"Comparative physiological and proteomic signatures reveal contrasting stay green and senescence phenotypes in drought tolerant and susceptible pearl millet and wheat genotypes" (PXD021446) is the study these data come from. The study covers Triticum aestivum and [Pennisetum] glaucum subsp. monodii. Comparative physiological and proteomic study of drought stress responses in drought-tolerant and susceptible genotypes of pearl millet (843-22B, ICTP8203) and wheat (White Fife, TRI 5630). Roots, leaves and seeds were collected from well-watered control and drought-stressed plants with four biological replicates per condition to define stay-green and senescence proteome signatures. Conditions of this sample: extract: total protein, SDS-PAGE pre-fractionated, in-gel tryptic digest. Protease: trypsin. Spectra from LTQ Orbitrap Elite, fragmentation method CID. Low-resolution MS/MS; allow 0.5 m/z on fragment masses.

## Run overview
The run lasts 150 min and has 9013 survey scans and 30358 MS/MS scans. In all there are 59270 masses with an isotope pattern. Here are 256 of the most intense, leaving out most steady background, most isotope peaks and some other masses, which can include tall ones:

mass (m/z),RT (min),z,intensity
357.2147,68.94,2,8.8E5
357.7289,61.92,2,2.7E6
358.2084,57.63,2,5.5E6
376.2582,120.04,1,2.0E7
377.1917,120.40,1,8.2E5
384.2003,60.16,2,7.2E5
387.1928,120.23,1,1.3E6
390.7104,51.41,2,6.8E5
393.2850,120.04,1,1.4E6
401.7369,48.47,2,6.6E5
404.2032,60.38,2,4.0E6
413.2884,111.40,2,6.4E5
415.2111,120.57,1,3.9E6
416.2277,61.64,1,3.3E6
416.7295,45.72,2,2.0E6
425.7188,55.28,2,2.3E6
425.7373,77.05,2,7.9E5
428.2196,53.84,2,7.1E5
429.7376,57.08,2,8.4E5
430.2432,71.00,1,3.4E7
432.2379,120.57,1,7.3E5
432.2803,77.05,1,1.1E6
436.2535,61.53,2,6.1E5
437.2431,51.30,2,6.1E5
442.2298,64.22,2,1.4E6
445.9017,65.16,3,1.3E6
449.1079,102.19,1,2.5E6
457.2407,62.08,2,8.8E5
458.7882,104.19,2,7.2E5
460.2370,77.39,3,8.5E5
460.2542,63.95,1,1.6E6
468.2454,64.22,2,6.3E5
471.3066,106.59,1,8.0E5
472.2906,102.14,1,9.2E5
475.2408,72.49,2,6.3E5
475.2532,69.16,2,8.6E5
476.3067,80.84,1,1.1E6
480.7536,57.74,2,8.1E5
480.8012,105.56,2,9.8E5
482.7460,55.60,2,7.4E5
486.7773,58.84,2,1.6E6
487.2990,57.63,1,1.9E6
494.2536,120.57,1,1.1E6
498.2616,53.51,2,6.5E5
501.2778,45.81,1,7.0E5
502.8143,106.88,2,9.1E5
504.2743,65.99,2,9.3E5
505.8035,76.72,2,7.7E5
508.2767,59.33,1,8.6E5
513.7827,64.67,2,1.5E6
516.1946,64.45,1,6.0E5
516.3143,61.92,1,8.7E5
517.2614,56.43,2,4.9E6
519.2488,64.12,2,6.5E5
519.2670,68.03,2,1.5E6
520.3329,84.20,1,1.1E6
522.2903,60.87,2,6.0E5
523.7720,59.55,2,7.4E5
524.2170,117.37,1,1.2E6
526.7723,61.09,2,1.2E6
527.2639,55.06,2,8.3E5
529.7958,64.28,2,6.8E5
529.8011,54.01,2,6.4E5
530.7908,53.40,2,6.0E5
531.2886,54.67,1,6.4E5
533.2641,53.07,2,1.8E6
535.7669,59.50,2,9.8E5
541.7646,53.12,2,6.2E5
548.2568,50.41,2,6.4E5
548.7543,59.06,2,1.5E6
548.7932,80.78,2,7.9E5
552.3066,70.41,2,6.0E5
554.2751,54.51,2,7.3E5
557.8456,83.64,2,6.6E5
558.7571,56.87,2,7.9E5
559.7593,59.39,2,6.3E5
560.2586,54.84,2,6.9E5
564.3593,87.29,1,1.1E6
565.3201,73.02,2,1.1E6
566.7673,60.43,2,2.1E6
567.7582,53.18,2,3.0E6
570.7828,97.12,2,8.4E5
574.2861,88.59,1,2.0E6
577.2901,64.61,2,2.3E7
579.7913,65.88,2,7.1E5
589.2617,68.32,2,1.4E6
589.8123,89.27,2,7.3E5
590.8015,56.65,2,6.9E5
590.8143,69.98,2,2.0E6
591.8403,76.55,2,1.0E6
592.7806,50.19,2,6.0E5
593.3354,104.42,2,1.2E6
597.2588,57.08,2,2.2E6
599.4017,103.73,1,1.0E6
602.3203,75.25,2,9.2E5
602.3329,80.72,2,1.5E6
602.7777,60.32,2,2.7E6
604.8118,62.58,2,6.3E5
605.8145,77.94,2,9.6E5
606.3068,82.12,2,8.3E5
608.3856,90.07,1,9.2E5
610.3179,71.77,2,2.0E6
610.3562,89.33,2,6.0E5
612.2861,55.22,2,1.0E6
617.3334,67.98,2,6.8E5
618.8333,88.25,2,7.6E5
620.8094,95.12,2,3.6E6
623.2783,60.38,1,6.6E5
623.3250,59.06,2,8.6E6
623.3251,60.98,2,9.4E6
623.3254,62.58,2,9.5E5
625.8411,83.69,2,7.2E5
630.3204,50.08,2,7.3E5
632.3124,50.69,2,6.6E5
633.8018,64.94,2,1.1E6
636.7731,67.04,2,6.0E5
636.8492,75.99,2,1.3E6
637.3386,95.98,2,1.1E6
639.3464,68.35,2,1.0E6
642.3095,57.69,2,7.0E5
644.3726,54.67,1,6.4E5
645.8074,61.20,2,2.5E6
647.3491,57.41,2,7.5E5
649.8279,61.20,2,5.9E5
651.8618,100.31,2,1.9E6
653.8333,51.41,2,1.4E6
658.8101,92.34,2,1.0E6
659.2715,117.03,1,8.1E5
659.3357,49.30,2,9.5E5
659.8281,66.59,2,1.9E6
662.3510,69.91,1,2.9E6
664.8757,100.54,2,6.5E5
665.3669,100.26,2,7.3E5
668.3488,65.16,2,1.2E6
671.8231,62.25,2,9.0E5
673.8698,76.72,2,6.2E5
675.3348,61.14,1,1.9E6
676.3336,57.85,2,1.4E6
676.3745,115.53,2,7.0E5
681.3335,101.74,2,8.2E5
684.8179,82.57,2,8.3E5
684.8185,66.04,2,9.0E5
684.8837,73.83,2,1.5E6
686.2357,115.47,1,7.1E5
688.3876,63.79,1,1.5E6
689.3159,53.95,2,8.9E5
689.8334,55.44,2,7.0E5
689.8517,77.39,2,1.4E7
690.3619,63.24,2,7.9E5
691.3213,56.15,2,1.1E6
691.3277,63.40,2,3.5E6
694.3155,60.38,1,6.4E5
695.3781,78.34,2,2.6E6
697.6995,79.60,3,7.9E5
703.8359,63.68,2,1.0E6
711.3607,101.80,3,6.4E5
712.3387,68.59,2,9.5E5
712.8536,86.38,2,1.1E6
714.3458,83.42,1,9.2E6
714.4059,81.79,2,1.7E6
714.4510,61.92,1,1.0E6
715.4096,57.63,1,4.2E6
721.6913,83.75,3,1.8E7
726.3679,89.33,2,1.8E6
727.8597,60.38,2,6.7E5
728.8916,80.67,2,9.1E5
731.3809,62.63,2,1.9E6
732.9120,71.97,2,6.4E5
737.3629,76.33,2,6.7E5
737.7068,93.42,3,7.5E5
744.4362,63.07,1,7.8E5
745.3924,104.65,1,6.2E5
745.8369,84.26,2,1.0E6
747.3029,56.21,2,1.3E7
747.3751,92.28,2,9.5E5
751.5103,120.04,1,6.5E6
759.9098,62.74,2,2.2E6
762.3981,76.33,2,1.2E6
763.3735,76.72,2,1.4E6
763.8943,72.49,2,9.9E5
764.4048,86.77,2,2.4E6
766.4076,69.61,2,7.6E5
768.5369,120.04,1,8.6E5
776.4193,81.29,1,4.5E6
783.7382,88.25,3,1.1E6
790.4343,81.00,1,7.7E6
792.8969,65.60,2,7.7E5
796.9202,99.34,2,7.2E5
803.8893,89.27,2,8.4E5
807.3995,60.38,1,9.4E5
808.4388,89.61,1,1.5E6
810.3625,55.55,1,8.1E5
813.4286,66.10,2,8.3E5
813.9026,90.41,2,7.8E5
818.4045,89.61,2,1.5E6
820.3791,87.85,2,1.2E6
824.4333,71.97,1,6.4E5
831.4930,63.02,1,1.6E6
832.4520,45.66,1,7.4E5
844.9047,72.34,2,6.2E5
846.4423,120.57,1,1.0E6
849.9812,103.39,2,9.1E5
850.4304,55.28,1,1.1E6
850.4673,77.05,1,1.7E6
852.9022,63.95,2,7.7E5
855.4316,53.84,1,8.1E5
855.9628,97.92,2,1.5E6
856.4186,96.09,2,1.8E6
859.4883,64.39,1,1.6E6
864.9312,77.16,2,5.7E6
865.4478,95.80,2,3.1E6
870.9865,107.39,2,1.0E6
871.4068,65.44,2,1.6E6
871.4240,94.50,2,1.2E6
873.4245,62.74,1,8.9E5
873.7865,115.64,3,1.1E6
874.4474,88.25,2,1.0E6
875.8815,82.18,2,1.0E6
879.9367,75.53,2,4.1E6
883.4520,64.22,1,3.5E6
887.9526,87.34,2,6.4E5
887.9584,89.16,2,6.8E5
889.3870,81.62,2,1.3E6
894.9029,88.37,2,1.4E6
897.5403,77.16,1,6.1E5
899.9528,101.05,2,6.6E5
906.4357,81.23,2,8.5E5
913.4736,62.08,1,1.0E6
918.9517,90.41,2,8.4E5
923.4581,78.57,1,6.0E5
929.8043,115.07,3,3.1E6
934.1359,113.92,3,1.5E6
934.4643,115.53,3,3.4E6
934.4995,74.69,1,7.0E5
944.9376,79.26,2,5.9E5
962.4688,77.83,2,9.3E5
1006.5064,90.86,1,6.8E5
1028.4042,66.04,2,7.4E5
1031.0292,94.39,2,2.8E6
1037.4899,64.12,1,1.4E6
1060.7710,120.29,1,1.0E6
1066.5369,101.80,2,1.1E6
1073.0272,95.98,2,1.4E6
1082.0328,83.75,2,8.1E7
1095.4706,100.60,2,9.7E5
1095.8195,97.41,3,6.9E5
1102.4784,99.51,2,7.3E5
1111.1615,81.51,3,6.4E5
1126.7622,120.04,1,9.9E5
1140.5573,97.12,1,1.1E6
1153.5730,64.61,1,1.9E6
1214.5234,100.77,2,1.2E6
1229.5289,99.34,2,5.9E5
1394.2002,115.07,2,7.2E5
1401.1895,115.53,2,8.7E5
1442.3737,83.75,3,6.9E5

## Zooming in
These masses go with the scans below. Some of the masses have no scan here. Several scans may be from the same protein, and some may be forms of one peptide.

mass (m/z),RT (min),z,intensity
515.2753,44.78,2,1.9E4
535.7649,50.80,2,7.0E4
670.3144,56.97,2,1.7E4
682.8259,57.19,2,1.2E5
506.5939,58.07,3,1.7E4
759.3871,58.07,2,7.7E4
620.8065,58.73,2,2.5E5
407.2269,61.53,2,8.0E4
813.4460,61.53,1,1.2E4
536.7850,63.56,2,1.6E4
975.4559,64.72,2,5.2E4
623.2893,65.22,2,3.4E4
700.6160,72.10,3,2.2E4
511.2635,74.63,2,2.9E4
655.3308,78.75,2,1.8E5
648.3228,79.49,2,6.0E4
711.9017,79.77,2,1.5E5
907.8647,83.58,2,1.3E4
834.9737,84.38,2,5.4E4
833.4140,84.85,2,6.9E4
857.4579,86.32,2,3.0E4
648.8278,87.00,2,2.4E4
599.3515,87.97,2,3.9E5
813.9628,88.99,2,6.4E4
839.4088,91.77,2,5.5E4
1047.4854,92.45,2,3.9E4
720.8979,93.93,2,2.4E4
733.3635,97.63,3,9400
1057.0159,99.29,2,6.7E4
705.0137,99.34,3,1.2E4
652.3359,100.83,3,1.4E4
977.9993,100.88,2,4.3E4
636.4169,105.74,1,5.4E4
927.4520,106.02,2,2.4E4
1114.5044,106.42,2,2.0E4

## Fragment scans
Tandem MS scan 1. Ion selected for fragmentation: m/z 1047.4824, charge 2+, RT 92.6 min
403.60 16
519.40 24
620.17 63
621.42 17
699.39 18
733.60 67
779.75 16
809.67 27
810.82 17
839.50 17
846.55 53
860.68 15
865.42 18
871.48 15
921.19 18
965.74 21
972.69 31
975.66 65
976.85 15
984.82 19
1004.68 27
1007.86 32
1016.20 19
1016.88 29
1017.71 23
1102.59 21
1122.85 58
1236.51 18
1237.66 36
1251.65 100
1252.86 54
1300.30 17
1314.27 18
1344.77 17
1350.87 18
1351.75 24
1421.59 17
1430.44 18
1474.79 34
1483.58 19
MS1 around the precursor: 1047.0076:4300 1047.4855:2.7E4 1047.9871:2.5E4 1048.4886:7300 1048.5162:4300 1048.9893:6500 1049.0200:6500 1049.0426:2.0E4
Call: SLNENDAVEFEIITGDDGR (almost certain)
Peak assignments:
  519.40 y5
  620.17 y6
  733.60 y7
  846.55 y8
  972.69 b9
  975.66 y9
  976.85 y9 M+1
  1102.59 b10-NH3
  1122.85 y10
  1251.65 y11
  1344.77 b12-NH3
  1350.87 y12
  1474.79 b13

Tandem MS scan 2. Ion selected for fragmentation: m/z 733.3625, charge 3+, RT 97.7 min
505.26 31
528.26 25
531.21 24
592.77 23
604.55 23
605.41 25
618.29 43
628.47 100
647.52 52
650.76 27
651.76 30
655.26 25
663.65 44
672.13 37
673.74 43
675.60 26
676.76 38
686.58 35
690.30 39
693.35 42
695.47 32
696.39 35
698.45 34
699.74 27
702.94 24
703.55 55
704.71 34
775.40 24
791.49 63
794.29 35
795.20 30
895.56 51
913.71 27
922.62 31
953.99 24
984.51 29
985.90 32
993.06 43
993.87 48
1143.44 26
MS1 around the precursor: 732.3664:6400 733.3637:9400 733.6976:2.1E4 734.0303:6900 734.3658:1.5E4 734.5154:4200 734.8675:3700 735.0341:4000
Call: AVDLFNSASEEIQGK[+43.0058]IDYR (less likely) or AVDLFNSASEELQGK[+43.0058]IDYR (less likely)
These differ only by I and L, which have the same mass.
Peak assignments for the first candidate:
  528.26 b5-H2O
  647.52 y10 2+
  676.76 y17 3+
  702.94 b13 2+
  794.29 y6
  922.62 y7

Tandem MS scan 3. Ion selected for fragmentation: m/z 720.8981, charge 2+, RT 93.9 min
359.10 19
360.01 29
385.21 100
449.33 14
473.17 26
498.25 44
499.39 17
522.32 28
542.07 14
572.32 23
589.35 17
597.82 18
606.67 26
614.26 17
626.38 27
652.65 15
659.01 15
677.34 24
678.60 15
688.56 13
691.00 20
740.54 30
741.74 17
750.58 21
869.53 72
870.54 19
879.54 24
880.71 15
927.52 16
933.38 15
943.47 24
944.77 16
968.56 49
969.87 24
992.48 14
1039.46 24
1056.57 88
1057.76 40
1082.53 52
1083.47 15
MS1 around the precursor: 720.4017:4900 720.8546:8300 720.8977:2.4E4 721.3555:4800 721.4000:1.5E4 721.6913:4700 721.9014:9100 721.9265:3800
Call: DMLLVENQLPLR (almost certain)
Peak assignments:
  360.01 b3
  385.21 y3
  473.17 b4
  498.25 y4
  499.39 y4 M+1
  572.32 b5
  597.82 y10 2+
  626.38 y5
  740.54 y6
  869.53 y7
  870.54 y7 M+1
  943.47 b8
  968.56 y8
  1039.46 b9-NH3
  1056.57 b9
  1057.76 b9 M+1

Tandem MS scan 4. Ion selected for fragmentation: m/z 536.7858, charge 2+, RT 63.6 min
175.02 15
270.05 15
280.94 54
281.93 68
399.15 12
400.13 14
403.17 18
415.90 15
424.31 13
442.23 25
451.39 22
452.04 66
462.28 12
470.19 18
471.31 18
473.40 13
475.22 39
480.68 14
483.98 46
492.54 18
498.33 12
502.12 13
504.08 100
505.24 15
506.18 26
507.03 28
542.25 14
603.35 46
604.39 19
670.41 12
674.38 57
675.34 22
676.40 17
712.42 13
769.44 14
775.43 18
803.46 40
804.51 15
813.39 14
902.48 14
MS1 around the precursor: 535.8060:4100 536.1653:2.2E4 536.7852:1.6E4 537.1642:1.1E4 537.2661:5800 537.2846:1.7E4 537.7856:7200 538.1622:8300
Call: GLVEAAEVER (almost certain)
Peak assignments:
  175.02 y1
  270.05 b3
  399.15 b4
  403.17 y3
  470.19 b5
  603.35 y5
  604.39 y5 M+1
  670.41 b7
  674.38 y6
  675.34 y6 M+1
  769.44 b8
  803.46 y7
  804.51 y7 M+1
  902.48 y8

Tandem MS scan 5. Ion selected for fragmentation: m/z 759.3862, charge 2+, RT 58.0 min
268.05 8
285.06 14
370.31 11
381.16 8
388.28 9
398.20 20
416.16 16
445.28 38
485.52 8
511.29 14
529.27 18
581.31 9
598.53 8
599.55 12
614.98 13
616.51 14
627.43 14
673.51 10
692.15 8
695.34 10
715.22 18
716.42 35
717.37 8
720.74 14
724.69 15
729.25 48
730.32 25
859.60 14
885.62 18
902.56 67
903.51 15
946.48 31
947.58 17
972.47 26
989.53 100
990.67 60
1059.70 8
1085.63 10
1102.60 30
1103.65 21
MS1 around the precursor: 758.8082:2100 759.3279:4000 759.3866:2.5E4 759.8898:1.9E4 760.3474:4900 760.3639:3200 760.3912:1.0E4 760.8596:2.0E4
Call: TNSLISGDNK[+43.0058]GAAAR (highly likely)
Peak assignments:
  285.06 b3-H2O
  370.31 y4-H2O
  388.28 y4
  398.20 b4-H2O
  416.16 b4
  445.28 y5
  511.29 b5-H2O
  529.27 b5
  598.53 y6-H2O or b6-H2O
  616.51 y6 or b6
  673.51 b7
  902.56 y9
  903.51 y9 M+1
  972.47 y10-NH3
  989.53 y10
  990.67 y10 M+1
  1085.63 y11-NH3
  1102.60 y11
  1103.65 y11 M+1

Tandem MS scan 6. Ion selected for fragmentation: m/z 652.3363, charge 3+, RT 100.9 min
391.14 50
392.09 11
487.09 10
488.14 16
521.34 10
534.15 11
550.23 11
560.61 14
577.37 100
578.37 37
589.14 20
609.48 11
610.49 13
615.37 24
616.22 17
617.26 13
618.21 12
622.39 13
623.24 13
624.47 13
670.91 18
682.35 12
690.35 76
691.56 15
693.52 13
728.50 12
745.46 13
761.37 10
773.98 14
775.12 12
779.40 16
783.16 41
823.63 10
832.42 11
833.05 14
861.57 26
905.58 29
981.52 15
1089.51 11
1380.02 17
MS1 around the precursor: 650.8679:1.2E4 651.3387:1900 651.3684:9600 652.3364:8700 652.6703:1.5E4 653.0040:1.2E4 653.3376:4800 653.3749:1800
Call: FTDSTVQSDIK[+43.0058]LWPFK (about even)
Peak assignments:
  391.14 y3
  392.09 y3 M+1
  488.14 y7 2+
  577.37 y4
  578.37 y4 M+1
  589.14 y9 2+
  690.35 y5
  693.52 y11-H2O 2+
  761.37 b7-H2O
  773.98 b13-H2O 2+
  779.40 b7
  783.16 b13 2+
  861.57 y6
  981.52 b9
  1089.51 y8

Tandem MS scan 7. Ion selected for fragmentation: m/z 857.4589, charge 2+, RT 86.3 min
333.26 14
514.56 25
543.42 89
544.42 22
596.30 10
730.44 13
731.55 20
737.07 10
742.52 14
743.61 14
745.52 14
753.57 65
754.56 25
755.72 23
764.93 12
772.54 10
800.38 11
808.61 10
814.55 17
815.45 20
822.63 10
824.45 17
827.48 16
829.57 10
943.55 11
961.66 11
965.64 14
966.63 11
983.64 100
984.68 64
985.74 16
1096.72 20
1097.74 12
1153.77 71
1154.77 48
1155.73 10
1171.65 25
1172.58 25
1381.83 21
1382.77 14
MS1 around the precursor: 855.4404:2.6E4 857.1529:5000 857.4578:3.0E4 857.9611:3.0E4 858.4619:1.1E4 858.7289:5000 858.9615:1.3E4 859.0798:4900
Call: VSQDMGIETPIPISVK (highly likely)
Peak assignments:
  333.26 y3
  543.42 y5
  544.42 y5 M+1
  731.55 b7
  753.57 y7
  754.56 y7 M+1
  943.55 b9-H2O
  965.64 y9-H2O
  983.64 y9
  984.68 y9 M+1
  1096.72 y10
  1097.74 y10 M+1
  1153.77 y11
  1154.77 y11 M+1
  1171.65 b11
  1381.83 b13 or y13-H2O

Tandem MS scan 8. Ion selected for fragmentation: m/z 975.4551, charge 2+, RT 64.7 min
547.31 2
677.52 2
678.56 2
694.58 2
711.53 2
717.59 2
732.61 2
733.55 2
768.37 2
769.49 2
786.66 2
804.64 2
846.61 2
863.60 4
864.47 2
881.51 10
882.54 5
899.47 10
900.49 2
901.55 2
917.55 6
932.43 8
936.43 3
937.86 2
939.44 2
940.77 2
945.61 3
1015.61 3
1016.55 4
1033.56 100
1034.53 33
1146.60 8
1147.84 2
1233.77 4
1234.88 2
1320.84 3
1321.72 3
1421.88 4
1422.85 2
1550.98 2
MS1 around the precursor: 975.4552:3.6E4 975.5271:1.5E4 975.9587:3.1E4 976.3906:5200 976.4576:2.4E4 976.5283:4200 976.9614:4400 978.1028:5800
Call: GQTLETSSLPGSDSTEANR (almost certain)
Peak assignments:
  677.52 y6
  711.53 y14 2+
  804.64 b8
  899.47 b9-H2O
  917.55 b9
  936.43 y9
  1015.61 y10-H2O
  1016.55 y10-NH3
  1033.56 y10
  1034.53 y10 M+1
  1146.60 y11
  1233.77 y12
  1234.88 y12 M+1
  1320.84 y13
  1421.88 y14
  1422.85 y14 M+1
  1550.98 y15

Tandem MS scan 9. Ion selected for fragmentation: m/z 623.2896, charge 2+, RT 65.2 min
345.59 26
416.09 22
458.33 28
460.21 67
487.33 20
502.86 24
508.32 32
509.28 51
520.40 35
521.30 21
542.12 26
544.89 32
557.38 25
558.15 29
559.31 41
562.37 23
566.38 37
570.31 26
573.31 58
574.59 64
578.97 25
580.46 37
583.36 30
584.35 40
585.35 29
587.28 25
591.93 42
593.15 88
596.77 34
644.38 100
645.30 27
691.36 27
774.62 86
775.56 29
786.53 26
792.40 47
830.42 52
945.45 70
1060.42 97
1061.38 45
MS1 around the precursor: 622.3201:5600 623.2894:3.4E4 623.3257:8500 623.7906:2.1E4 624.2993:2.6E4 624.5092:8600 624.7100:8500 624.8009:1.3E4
Call: NADDGEALDGIR (almost certain)
Peak assignments:
  416.09 b4
  460.21 y4
  557.38 y11-H2O 2+
  566.38 y11 2+
  573.31 y5
  644.38 y6
  645.30 y6 M+1
  830.42 y8
  945.45 y9
  1060.42 y10
  1061.38 y10 M+1

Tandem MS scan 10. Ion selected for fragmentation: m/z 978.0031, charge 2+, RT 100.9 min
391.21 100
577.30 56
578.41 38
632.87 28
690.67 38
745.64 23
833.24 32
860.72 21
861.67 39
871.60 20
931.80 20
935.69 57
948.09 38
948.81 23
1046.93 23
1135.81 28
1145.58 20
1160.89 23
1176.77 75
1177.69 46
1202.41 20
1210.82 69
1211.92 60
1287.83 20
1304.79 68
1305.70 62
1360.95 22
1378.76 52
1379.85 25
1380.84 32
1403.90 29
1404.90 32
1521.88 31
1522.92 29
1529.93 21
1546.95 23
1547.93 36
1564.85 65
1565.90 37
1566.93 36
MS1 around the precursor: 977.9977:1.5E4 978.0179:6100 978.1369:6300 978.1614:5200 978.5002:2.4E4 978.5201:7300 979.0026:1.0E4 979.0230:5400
Call: FTDSTVQSDIK[+43.0058]LWPFK (about even)
Peak assignments:
  391.21 y3
  577.30 y4
  690.67 y5
  861.67 y6
  1176.77 y9
  1177.69 y9 M+1
  1287.83 y10-NH3
  1304.79 y10
  1305.70 y10 M+1
  1378.76 b12
  1379.85 b12 M+1
  1403.90 y11
  1546.95 b13-H2O
  1564.85 b13
  1565.90 b13 M+1

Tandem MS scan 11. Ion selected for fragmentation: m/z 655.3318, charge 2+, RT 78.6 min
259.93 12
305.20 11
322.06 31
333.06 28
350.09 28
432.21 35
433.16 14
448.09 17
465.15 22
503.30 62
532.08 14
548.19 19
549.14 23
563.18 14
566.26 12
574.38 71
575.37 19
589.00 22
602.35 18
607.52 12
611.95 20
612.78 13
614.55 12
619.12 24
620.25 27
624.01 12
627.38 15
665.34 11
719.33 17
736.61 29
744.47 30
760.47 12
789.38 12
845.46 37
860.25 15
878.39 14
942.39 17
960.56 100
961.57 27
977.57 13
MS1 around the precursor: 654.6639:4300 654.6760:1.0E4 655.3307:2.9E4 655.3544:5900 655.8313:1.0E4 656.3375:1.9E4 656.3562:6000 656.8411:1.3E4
Call: WYDTVAAAVASR (almost certain)
Peak assignments:
  322.06 a2
  350.09 b2
  432.21 y4
  433.16 y4 M+1
  465.15 b3
  503.30 y5
  548.19 b4-H2O
  566.26 b4
  574.38 y6
  575.37 y6 M+1
  627.38 y7-H2O
  665.34 b5
  744.47 y8
  789.38 b7-H2O
  845.46 y9
  878.39 b8
  960.56 y10
  961.57 y10 M+1
  977.57 b9

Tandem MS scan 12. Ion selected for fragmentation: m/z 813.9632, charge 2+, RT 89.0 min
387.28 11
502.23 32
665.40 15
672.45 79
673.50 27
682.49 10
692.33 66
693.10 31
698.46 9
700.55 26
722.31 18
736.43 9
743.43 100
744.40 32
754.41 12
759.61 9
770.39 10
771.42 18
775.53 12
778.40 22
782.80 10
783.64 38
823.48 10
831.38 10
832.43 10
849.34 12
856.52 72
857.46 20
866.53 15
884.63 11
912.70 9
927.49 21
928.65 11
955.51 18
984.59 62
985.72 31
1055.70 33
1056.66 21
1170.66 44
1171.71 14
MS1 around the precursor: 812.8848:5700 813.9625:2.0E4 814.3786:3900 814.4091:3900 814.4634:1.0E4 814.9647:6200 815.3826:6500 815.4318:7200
Call: QATKDAGVIAGIN[+0.9840]VLR (more likely than not) or QATKDAGVIAGLN[+0.9840]VLR (less likely) or QATKDAGVIAGLN[+0.9840]VIR (less likely)
These differ only by I and L, which have the same mass.
Peak assignments for the first candidate:
  387.28 y3
  502.23 y4
  672.45 y6
  673.50 y6 M+1
  743.43 y7
  744.40 y7 M+1
  754.41 b8-NH3
  771.42 b8
  856.52 y8
  857.46 y8 M+1
  866.53 b9-H2O
  927.49 a10
  955.51 b10 or y9

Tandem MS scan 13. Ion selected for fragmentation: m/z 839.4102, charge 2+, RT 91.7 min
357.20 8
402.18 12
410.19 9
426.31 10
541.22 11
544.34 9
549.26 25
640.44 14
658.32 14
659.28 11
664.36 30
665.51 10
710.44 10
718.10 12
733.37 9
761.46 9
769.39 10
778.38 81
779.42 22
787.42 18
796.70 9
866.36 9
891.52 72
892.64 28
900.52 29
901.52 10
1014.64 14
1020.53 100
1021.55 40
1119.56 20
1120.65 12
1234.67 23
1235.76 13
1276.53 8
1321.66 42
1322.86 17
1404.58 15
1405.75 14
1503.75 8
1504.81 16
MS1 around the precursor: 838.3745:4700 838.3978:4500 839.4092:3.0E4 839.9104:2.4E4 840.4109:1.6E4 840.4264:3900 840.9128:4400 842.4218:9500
Call: DGALSDVELNDFQVR (almost certain)
Peak assignments:
  357.20 b4
  402.18 y3
  426.31 b5-H2O
  541.22 b6-H2O
  549.26 y4
  658.32 b7
  664.36 y5
  665.51 y5 M+1
  718.10 y12 2+
  761.46 y6-NH3
  769.39 b8-H2O
  778.38 y6
  779.42 y6 M+1
  787.42 b8
  891.52 y7
  892.64 y7 M+1
  900.52 b9
  901.52 b9 M+1
  1020.53 y8
  1021.55 y8 M+1
  1119.56 y9
  1120.65 y9 M+1
  1234.67 y10
  1235.76 y10 M+1
  1276.53 b12
  1321.66 y11
  1322.86 y11 M+1
  1404.58 b13
  1405.75 b13 M+1
  1503.75 b14

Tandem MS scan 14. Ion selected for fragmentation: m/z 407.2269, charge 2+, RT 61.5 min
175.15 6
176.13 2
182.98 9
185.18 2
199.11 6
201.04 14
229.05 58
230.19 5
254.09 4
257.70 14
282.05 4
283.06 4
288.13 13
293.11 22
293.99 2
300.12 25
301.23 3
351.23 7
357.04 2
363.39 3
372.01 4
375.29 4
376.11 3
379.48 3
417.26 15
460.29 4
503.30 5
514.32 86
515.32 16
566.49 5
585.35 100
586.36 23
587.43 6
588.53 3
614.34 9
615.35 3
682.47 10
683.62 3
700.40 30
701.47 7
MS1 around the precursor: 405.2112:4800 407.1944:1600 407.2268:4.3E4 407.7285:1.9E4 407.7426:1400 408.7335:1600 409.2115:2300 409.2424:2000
Call: IDAPELR (almost certain)
Peak assignments:
  175.15 y1
  201.04 a2
  229.05 b2
  257.70 y4 2+
  288.13 y2
  293.11 y5 2+
  300.12 b3
  417.26 y3
  514.32 y4
  515.32 y4 M+1
  585.35 y5
  586.36 y5 M+1
  682.47 y6-H2O
  683.62 y6-H2O M+1
  700.40 y6
  701.47 y6 M+1

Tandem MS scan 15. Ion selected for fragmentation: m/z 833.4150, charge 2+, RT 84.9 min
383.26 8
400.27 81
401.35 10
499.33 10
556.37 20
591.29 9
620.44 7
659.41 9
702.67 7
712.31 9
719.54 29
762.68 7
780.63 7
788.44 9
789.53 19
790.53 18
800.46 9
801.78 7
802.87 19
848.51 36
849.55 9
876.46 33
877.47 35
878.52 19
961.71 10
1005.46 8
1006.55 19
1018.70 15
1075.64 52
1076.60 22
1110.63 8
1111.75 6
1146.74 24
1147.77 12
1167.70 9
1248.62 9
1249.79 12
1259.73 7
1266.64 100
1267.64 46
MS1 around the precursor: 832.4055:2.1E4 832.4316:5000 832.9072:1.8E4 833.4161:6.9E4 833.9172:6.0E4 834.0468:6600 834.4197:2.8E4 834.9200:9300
Call: DGAYLAGGIEYGVPAGR (almost certain)
Peak assignments:
  383.26 y4-NH3
  400.27 y4
  401.35 y4 M+1
  499.33 y5
  556.37 y6
  591.29 b6
  620.44 a7
  719.54 y7
  800.46 b9-H2O
  848.51 y8
  849.55 y8 M+1
  961.71 y9
  1018.70 y10
  1075.64 y11
  1076.60 y11 M+1
  1110.63 b11
  1111.75 b11 M+1
  1146.74 y12
  1147.77 y12 M+1
  1167.70 b12
  1248.62 b13-H2O
  1259.73 y13
  1266.64 b13
  1267.64 b13 M+1

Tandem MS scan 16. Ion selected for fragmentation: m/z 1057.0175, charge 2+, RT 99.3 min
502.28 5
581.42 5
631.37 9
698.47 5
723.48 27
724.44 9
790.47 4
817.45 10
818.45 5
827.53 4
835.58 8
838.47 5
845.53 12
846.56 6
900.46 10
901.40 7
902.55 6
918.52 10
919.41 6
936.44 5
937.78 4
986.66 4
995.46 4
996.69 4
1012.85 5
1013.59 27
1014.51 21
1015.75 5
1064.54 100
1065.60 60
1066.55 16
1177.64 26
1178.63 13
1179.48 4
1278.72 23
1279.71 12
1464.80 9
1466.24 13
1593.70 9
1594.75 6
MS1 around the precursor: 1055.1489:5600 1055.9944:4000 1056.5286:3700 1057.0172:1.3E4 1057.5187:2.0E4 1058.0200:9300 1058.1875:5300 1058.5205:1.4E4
Call: SFATLEWTIPEDAASGVYR (almost certain)
Peak assignments:
  502.28 b5-H2O
  581.42 y5
  631.37 b6-H2O
  723.48 y7
  724.44 y7 M+1
  817.45 b7-H2O
  835.58 b7
  838.47 y8
  918.52 b8-H2O
  919.41 b8-H2O M+1
  936.44 b8
  1013.59 y18 2+
  1064.54 y10
  1065.60 y10 M+1
  1177.64 y11
  1178.63 y11 M+1
  1278.72 y12
  1279.71 y12 M+1
  1464.80 y13
  1593.70 y14
  1594.75 y14 M+1

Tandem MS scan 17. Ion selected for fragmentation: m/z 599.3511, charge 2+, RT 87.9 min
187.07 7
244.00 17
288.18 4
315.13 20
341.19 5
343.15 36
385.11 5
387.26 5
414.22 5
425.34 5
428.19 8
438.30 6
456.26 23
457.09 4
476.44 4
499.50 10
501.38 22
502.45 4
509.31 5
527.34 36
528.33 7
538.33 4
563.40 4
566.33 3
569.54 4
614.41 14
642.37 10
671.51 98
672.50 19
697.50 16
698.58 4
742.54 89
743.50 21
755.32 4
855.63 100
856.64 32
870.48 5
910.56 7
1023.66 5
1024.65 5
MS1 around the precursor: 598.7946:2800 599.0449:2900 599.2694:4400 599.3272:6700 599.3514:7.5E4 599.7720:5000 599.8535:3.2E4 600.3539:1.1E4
Call: DAGVIAGINVLR (about even) or DAGVIAGLNVLR (less likely) or DAGVIAGLNVIR (less likely)
These differ only by I and L, which have the same mass.
Peak assignments for the first candidate:
  187.07 b2
  244.00 b3
  288.18 y2
  315.13 a4
  343.15 b4
  387.26 y3
  438.30 b5-H2O
  456.26 b5
  457.09 b5 M+1
  501.38 y4
  502.45 y4 M+1
  509.31 b6-H2O
  527.34 b6
  528.33 b6 M+1
  566.33 b7-H2O
  614.41 y5
  671.51 y6
  672.50 y6 M+1
  697.50 b8
  698.58 b8 M+1
  742.54 y7
  743.50 y7 M+1
  855.63 y8
  856.64 y8 M+1
  910.56 b10
  1023.66 b11

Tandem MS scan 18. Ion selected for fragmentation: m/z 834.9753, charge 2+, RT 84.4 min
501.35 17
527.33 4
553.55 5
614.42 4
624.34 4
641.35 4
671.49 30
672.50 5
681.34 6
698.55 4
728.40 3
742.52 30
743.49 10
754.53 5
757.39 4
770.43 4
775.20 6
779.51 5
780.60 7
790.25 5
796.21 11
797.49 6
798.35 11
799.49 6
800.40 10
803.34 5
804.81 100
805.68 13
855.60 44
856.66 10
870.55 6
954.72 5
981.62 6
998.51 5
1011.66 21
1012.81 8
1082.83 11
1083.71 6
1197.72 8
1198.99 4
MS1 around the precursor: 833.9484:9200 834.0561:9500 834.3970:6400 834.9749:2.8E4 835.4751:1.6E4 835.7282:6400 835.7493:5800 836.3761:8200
Call: QATK[+43.0058]DAGVIAGLNVLR (about even) or [+43.0058]-QATKDAGVIAGINVLR (less likely) or [+43.0058]-QATKDAGVIAGLNVLR (less likely) or [+43.0058]-QATKDAGVIAGLNVIR (less likely)
Peak assignments for the first candidate:
  501.35 y4
  614.42 y5
  641.35 b6-NH3
  671.49 y6
  672.50 y6 M+1
  742.52 y7
  743.49 y7 M+1
  797.49 b8-NH3
  855.60 y8
  856.66 y8 M+1
  954.72 y9
  981.62 b10-NH3
  998.51 b10
  1011.66 y10
  1012.81 y10 M+1
  1082.83 y11
  1083.71 y11 M+1
  1197.72 y12

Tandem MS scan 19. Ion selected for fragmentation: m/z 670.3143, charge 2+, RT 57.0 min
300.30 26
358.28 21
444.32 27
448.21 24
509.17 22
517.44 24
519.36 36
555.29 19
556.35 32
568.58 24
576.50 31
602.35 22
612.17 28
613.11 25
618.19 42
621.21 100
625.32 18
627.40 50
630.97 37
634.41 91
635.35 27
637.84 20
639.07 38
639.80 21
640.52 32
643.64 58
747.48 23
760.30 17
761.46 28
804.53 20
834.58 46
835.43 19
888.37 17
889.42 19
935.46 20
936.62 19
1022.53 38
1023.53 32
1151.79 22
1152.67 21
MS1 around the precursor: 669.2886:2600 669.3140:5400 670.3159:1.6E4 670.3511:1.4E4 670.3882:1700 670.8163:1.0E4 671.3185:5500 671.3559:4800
Call: STESTSLDASDKV (almost certain)
Peak assignments:
  300.30 b3-H2O
  448.21 y4
  519.36 y5
  576.50 y11 2+
  634.41 y6
  635.35 y6 M+1
  747.48 y7
  834.58 y8
  835.43 y8 M+1
  935.46 y9
  1022.53 y10

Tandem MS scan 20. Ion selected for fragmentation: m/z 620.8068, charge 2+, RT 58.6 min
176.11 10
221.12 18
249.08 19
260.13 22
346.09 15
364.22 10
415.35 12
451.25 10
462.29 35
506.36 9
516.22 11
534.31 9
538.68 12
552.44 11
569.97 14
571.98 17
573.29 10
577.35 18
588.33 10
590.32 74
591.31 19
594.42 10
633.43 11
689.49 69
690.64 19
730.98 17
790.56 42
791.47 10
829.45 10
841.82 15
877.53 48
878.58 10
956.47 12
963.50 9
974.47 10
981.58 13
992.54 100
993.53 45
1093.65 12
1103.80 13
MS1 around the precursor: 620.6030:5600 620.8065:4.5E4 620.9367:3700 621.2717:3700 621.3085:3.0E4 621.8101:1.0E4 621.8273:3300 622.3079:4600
Call: FTDSTVQSDIK (almost certain)
Peak assignments:
  221.12 a2
  249.08 b2
  260.13 y2
  346.09 b3-H2O
  364.22 b3
  451.25 b4
  462.29 y4
  534.31 b5-H2O
  552.44 b5
  573.29 y5-NH3
  590.32 y5
  591.31 y5 M+1
  633.43 b6-H2O
  689.49 y6
  690.64 y6 M+1
  790.56 y7
  791.47 y7 M+1
  877.53 y8
  878.58 y8 M+1
  963.50 b9-H2O
  974.47 y9-H2O
  981.58 b9
  992.54 y9
  993.53 y9 M+1
  1093.65 y10

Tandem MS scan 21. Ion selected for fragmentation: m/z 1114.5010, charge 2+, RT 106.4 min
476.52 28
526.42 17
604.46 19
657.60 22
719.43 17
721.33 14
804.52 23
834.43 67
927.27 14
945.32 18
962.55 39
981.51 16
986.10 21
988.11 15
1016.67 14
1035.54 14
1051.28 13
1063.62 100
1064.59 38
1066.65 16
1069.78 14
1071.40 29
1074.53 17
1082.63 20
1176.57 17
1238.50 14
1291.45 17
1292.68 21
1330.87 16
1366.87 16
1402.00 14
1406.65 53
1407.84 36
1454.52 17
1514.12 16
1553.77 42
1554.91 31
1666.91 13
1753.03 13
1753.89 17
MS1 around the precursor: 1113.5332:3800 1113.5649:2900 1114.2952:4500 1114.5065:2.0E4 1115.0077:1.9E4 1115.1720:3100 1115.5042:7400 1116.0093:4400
Call: TEIMSIFDDLTQDDQDSVR (almost certain)
Peak assignments:
  476.52 y4
  604.46 y5
  719.43 y6
  804.52 b7-H2O
  834.43 y7
  962.55 y8
  1063.62 y9
  1064.59 y9 M+1
  1176.57 y10
  1406.65 y12
  1407.84 y12 M+1
  1553.77 y13
  1554.91 y13 M+1
  1666.91 y14
  1753.89 y15

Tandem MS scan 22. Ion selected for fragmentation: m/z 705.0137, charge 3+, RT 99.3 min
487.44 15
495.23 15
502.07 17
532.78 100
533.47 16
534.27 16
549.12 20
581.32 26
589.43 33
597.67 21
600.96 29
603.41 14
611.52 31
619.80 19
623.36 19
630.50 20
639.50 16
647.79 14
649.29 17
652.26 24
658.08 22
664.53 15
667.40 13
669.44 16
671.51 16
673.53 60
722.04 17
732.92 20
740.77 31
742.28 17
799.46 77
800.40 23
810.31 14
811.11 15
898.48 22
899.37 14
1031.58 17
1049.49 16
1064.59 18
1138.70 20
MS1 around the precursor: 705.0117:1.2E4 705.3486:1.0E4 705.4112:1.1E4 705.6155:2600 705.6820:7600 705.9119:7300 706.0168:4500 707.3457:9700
Call: SFATLEWTIPEDAASGVYR (highly likely)
Peak assignments:
  532.78 y10 2+
  581.32 y5
  589.43 y11 2+
  649.29 b6
  652.26 y6
  732.92 y13 2+
  810.31 b15 2+
  1049.49 b9
  1064.59 y10

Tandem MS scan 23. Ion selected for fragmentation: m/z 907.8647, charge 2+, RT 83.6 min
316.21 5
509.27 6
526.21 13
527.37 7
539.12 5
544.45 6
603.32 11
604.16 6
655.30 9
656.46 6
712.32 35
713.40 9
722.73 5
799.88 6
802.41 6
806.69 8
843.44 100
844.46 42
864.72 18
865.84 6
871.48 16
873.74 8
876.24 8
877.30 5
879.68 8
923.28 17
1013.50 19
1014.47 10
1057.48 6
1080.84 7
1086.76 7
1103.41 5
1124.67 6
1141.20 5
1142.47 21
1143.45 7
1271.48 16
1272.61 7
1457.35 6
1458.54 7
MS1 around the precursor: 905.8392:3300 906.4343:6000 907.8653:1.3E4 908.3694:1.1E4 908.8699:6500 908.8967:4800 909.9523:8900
Call: GQGDWEEDWGETYSR (almost certain)
Peak assignments:
  509.27 y4-NH3
  526.21 y4 or b5-H2O
  655.30 y5
  712.32 y6
  713.40 y6 M+1
  802.41 b7
  1013.50 y8
  1014.47 y8 M+1
  1103.41 b9
  1142.47 y9
  1271.48 y10
  1272.61 y10 M+1

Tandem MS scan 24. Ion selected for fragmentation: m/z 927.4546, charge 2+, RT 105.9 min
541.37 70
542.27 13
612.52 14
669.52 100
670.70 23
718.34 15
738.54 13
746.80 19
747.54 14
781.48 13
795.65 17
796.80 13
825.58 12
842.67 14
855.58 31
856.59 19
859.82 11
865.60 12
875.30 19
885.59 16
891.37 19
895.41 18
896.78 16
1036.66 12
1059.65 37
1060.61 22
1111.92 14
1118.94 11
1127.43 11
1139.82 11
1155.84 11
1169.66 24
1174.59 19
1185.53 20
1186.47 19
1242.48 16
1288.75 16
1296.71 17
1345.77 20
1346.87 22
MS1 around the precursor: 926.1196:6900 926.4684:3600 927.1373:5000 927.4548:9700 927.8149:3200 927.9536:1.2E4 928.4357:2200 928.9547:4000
Call: FDVFGNDFGWGAPVAVR (almost certain)
Peak assignments:
  541.37 y5
  542.27 y5 M+1
  612.52 y6
  669.52 y7
  670.70 y7 M+1
  855.58 y8
  856.59 y8 M+1
  1059.65 y10
  1060.61 y10 M+1
  1174.59 y11
  1185.53 b10
  1186.47 b10 M+1
  1242.48 b11
  1288.75 y12
  1296.71 b12-NH3
  1345.77 y13
  1346.87 y13 M+1

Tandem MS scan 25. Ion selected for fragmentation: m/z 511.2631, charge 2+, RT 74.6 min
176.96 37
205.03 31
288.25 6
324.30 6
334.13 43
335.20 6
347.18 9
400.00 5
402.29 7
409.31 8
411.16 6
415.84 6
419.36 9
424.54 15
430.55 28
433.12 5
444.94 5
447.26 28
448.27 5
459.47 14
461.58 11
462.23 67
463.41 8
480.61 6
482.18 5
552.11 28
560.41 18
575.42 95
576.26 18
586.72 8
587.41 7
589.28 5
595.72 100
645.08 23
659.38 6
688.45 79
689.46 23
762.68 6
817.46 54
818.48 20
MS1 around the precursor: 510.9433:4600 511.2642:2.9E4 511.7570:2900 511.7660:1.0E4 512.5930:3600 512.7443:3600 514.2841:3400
Call: GFEIIDEAK (almost certain)
Peak assignments:
  205.03 b2
  288.25 y5 2+
  334.13 b3
  347.18 y3
  409.31 y7 2+
  447.26 b4
  448.27 b4 M+1
  462.23 y4
  463.41 y4 M+1
  560.41 b5
  575.42 y5
  576.26 y5 M+1
  688.45 y6
  689.46 y6 M+1
  817.46 y7
  818.48 y7 M+1

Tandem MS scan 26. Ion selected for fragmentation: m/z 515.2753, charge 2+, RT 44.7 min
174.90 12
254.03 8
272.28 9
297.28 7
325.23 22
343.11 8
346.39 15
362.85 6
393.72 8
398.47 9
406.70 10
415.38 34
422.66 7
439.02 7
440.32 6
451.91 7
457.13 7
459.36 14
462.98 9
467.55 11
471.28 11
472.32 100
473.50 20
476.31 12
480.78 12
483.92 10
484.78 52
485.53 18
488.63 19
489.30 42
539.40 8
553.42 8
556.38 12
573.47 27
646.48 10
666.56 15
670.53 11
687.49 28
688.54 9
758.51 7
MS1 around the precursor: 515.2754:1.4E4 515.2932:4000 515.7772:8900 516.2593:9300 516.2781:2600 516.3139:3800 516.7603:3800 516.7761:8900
Call: EAAANNLK[+43.0058]R (highly likely)
Peak assignments:
  272.28 b3
  325.23 b4-H2O
  343.11 b4
  346.39 y2
  415.38 y7 2+
  440.32 b5-NH3
  457.13 b5
  459.36 y3
  553.42 b6-H2O
  556.38 y4-NH3
  573.47 y4
  666.56 b7-H2O
  670.53 y5-NH3
  687.49 y5
  688.54 y5 M+1
  758.51 y6

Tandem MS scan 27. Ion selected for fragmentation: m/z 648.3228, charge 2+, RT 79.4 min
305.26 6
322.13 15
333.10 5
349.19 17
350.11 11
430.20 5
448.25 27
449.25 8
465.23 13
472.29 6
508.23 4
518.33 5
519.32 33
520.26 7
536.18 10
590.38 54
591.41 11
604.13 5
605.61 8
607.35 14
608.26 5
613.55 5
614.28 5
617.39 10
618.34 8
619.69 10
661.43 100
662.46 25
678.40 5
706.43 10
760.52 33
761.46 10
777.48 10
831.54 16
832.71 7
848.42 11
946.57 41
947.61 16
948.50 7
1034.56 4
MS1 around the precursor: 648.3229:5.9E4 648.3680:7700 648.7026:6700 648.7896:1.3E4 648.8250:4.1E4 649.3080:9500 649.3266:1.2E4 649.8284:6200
Call: WYDAVAAAVSSR (almost certain)
Peak assignments:
  322.13 a2
  349.19 y3
  430.20 y4-H2O
  448.25 y4
  449.25 y4 M+1
  465.23 b3
  508.23 a4
  518.33 b4-H2O
  519.32 y5
  520.26 y5 M+1
  536.18 b4
  590.38 y6
  591.41 y6 M+1
  607.35 a5
  617.39 b5-H2O
  661.43 y7
  662.46 y7 M+1
  678.40 a6
  706.43 b6
  760.52 y8
  761.46 y8 M+1
  777.48 b7
  831.54 y9
  832.71 y9 M+1
  848.42 b8
  946.57 y10
  1034.56 b10

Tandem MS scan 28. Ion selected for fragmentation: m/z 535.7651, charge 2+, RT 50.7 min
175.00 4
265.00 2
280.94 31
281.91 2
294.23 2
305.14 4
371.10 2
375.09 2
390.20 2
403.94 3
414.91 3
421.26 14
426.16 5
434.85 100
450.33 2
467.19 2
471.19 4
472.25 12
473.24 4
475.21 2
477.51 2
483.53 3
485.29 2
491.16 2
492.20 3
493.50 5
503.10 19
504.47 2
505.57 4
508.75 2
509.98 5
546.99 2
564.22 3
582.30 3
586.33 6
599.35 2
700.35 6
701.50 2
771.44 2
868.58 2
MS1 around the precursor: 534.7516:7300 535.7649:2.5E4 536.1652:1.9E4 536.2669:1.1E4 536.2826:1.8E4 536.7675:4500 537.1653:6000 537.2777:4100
Call: DSPANNPSLR (almost certain)
Peak assignments:
  371.10 b4
  434.85 y8 2+
  467.19 b5-H2O
  472.25 y4
  473.24 y4 M+1
  582.30 b6-NH3
  586.33 y5
  700.35 y6
  701.50 y6 M+1
  771.44 y7
  868.58 y8

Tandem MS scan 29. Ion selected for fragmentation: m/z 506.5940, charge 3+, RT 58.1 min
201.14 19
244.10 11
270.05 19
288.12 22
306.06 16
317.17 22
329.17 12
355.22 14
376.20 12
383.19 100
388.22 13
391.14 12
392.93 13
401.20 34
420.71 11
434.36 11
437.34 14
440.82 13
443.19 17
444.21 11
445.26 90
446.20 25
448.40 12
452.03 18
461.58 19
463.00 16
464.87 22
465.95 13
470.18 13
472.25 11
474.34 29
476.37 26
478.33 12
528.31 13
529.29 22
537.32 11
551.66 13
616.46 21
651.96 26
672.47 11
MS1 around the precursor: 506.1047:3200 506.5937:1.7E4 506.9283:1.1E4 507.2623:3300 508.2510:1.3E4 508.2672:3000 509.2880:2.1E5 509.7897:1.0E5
Same neutral mass as scan 5, at another charge and at about the same time. Recurring here: that scan's b5, y4 and y5.
Call: TNSLISGDNK[+43.0058]GAAAR (highly likely)
Peak assignments:
  317.17 y3
  388.22 y4
  445.26 y5
  446.20 y5 M+1
  452.03 y9 2+ or b9 2+
  529.29 b5
  537.32 b10 2+
  616.46 y6
  651.96 y13 2+
  672.47 b14 2+

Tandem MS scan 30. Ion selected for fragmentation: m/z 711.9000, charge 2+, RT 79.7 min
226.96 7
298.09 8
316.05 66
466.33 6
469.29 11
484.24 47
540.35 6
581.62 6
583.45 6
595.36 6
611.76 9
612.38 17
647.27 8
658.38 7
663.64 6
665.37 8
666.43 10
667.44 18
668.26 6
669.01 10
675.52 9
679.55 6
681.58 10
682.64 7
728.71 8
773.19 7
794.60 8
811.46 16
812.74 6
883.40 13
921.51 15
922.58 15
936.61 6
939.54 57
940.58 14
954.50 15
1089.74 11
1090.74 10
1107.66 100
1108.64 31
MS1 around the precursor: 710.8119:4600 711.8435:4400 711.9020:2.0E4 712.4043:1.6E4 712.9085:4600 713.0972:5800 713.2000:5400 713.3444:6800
Call: LLAK[+43.0058]AGLTQPAPEA (highly likely)
Peak assignments:
  316.05 y3
  466.33 y5-H2O
  469.29 b4
  484.24 y5
  540.35 b5
  595.36 y6-NH3
  612.38 y6
  667.44 b13 2+
  794.60 b8-NH3
  811.46 b8
  883.40 y9
  921.51 b9-H2O
  939.54 b9
  940.58 b9 M+1
  954.50 y10
  1089.74 b11-H2O
  1090.74 b11-H2O M+1
  1107.66 b11
  1108.64 b11 M+1

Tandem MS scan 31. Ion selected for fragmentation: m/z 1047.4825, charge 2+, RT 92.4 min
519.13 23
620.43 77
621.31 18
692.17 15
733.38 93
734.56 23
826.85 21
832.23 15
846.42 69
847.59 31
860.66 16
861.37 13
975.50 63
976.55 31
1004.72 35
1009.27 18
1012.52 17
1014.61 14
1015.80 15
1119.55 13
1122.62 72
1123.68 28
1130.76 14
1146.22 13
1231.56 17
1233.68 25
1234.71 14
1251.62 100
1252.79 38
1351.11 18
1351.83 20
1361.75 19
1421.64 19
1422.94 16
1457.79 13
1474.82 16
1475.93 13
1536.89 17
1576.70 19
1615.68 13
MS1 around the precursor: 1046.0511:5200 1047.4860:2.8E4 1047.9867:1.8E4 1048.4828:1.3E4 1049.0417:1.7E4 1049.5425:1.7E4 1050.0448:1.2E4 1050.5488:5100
Same precursor as scan 1 and at about the same time. Recurring here: scan 1's b13, y5, y6, y7, y8, y9, y10 and y11.
Call: SLNENDAVEFEIITGDDGR (almost certain)
Peak assignments:
  519.13 y5
  620.43 y6
  621.31 y6 M+1
  733.38 y7
  734.56 y7 M+1
  846.42 y8
  847.59 y8 M+1
  975.50 y9
  976.55 y9 M+1
  1119.55 b10
  1122.62 y10
  1123.68 y10 M+1
  1231.56 b11-NH3
  1233.68 y11-H2O
  1234.71 y11-H2O M+1
  1251.62 y11
  1252.79 y11 M+1
  1361.75 b12
  1421.64 y13
  1457.79 b13-NH3
  1474.82 b13
  1475.93 b13 M+1
  1536.89 y14
  1615.68 b15-NH3

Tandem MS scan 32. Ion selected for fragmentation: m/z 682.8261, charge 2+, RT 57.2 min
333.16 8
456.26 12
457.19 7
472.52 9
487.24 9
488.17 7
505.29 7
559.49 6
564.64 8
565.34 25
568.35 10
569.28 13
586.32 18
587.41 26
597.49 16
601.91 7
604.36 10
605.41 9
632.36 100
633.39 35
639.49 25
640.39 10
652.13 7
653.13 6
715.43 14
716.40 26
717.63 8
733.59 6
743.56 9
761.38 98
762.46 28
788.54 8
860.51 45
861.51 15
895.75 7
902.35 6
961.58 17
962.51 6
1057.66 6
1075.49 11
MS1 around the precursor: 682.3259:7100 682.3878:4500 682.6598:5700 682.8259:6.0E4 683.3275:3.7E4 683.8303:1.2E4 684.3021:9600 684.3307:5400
Call: FAANTVEPSDGTR (almost certain)
Peak assignments:
  333.16 y3
  487.24 b5-H2O
  505.29 b5
  586.32 b6-H2O
  587.41 b6-NH3
  604.36 b6
  632.36 y6
  633.39 y6 M+1
  715.43 b7-H2O
  716.40 b7-NH3
  733.59 b7
  761.38 y7
  762.46 y7 M+1
  860.51 y8
  861.51 y8 M+1
  961.58 y9
  962.51 y9 M+1
  1057.66 y10-H2O
  1075.49 y10

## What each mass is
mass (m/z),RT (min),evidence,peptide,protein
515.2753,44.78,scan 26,EAAANNLK[+43.0058]R,Phosphatase PP2A regulatory subunit A/Splicing factor 3B subunit 1-like HEAT repeat domain-containing protein (A0A9R1KLD3)
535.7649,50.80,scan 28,DSPANNPSLR,Peroxidase (A0A9R1DKK1)
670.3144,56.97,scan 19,STESTSLDASDKV,Uncharacterized protein (W5C505)
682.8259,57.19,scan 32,FAANTVEPSDGTR,Mitochondrial Rho GTPase (A0A3B6N0W6)
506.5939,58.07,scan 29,TNSLISGDNK[+43.0058]GAAAR,Neutral ceramidase (A0A3B6EH16)
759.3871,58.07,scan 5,TNSLISGDNK[+43.0058]GAAAR,Neutral ceramidase (A0A3B6EH16)
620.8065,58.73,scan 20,FTDSTVQSDIK,Heat shock cognate 70 kDa protein (W5GLX4)
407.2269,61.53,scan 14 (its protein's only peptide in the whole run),IDAPELR,EF-hand domain-containing protein (A0A3B6IR56) (rests on one peptide)
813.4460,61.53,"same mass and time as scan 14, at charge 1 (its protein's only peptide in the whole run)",IDAPELR,EF-hand domain-containing protein (A0A3B6IR56) (rests on one peptide)
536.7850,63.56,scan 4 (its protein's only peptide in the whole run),GLVEAAEVER,Glycosyltransferase (A0A3B5Z2G4) (rests on one peptide)
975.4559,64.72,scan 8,GQTLETSSLPGSDSTEANR,Uncharacterized protein (W5C505)
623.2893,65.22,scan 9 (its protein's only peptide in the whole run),NADDGEALDGIR,Glycosyltransferase (A0A9R1I1A8) (rests on one peptide)
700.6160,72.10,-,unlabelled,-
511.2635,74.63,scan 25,GFEIIDEAK,Peroxidase (A0A9R1DKK1)
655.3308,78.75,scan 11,WYDTVAAAVASR,Translation elongation factor EF1B beta/delta subunit guanine nucleotide exchange domain-containing protein (A0A7H4LD45)
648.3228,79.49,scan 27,WYDAVAAAVSSR,a variant or close relative of Translation elongation factor EF1B beta/delta subunit guanine nucleotide exchange domain-containing protein (A0A7H4LD45)
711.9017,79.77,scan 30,LLAK[+43.0058]AGLTQPAPEA,Proteasome subunit alpha type (A0A9R1MGS1)
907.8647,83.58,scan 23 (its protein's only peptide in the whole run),GQGDWEEDWGETYSR,acylaminoacyl-peptidase (A0A9R1LFY6) (rests on one peptide)
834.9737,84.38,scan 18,QATK[+43.0058]DAGVIAGLNVLR (site uncertain),Heat shock cognate 70 kDa protein (W5GLX4)
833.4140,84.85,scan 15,DGAYLAGGIEYGVPAGR,Peroxidase (A0A9R1DKK1)
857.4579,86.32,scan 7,VSQDMGIETPIPISVK,Mitochondrial Rho GTPase (A0A3B6N0W6)
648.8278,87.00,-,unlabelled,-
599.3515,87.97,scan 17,DAGVIAGINVLR (I or L uncertain),Heat shock cognate 70 kDa protein (W5GLX4)
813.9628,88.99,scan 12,QATKDAGVIAGIN[+0.9840]VLR (I or L uncertain),Heat shock cognate 70 kDa protein (W5GLX4)
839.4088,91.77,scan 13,DGALSDVELNDFQVR,Mitochondrial Rho GTPase (A0A3B6N0W6)
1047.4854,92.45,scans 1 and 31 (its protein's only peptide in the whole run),SLNENDAVEFEIITGDDGR,Uncharacterized protein (A0A9R1DE16) (rests on one peptide)
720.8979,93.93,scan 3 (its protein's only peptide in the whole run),DMLLVENQLPLR,DUF247 domain-containing protein (A0A9R1E732) (rests on one peptide)
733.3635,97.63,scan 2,AVDLFNSASEEIQGK[+43.0058]IDYR (only a guess),"Neutral ceramidase (A0A3B6EH16), if the peptide is right"
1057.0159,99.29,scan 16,SFATLEWTIPEDAASGVYR,Neutral ceramidase (A0A3B6EH16)
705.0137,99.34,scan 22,SFATLEWTIPEDAASGVYR,Neutral ceramidase (A0A3B6EH16)
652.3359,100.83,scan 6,FTDSTVQSDIK[+43.0058]LWPFK (only a guess),"Heat shock cognate 70 kDa protein (W5GLX4), if the peptide is right"
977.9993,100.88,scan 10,FTDSTVQSDIK[+43.0058]LWPFK (only a guess),"Heat shock cognate 70 kDa protein (W5GLX4), if the peptide is right"
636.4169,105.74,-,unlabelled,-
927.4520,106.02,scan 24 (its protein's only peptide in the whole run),FDVFGNDFGWGAPVAVR,Acetyltransferase (A0A3B6JN71) (rests on one peptide)
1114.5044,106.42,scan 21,TEIMSIFDDLTQDDQDSVR,Phosphatase PP2A regulatory subunit A/Splicing factor 3B subunit 1-like HEAT repeat domain-containing protein (A0A9R1KLD3)

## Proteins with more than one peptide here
- Scans 5, 16, 22 and 29: 2 peptides of Neutral ceramidase (LOC123061533, A0A3B6EH16, Triticum aestivum). These scans cover residues 277-291 and 769-787 of its 814 residues. Scan 2 may belong here too.
- Scans 7, 13 and 32: 3 peptides of Mitochondrial Rho GTPase (LOC123123401, A0A3B6N0W6, Triticum aestivum). These scans cover residues 210-224, 459-471 and 557-572 of its 642 residues.
- Scans 8 and 19: 2 peptides of Uncharacterized protein (LOC123051791, W5C505, Triticum aestivum). These scans cover residues 262-280 and 302-314 of its 314 residues.
- Scans 11 and 27: 2 peptides of Translation elongation factor EF1B beta/delta subunit guanine nucleotide exchange domain-containing protein (CAMPLR22A2D_LOCUS1132, A0A7H4LD45, Triticum aestivum) or of its close relatives.
- Scans 12, 17, 18 and 20: 4 peptides of Heat shock cognate 70 kDa protein (LOC123138493, W5GLX4, Triticum aestivum). These scans cover residues 81-91 and 160-175 of its 647 residues. Scans 6 and 10 may belong here too.
- Scans 15, 25 and 28: 3 peptides of Peroxidase (CFC21_010482, A0A9R1DKK1, Triticum aestivum). These scans cover residues 99-117 and 140-156 of its 341 residues.
- Scans 21 and 26: 2 peptides of Phosphatase PP2A regulatory subunit A/Splicing factor 3B subunit 1-like HEAT repeat domain-containing protein (CFC21_065446, A0A9R1KLD3, Triticum aestivum). These scans cover residues 201-219 and 454-462 of its 587 residues.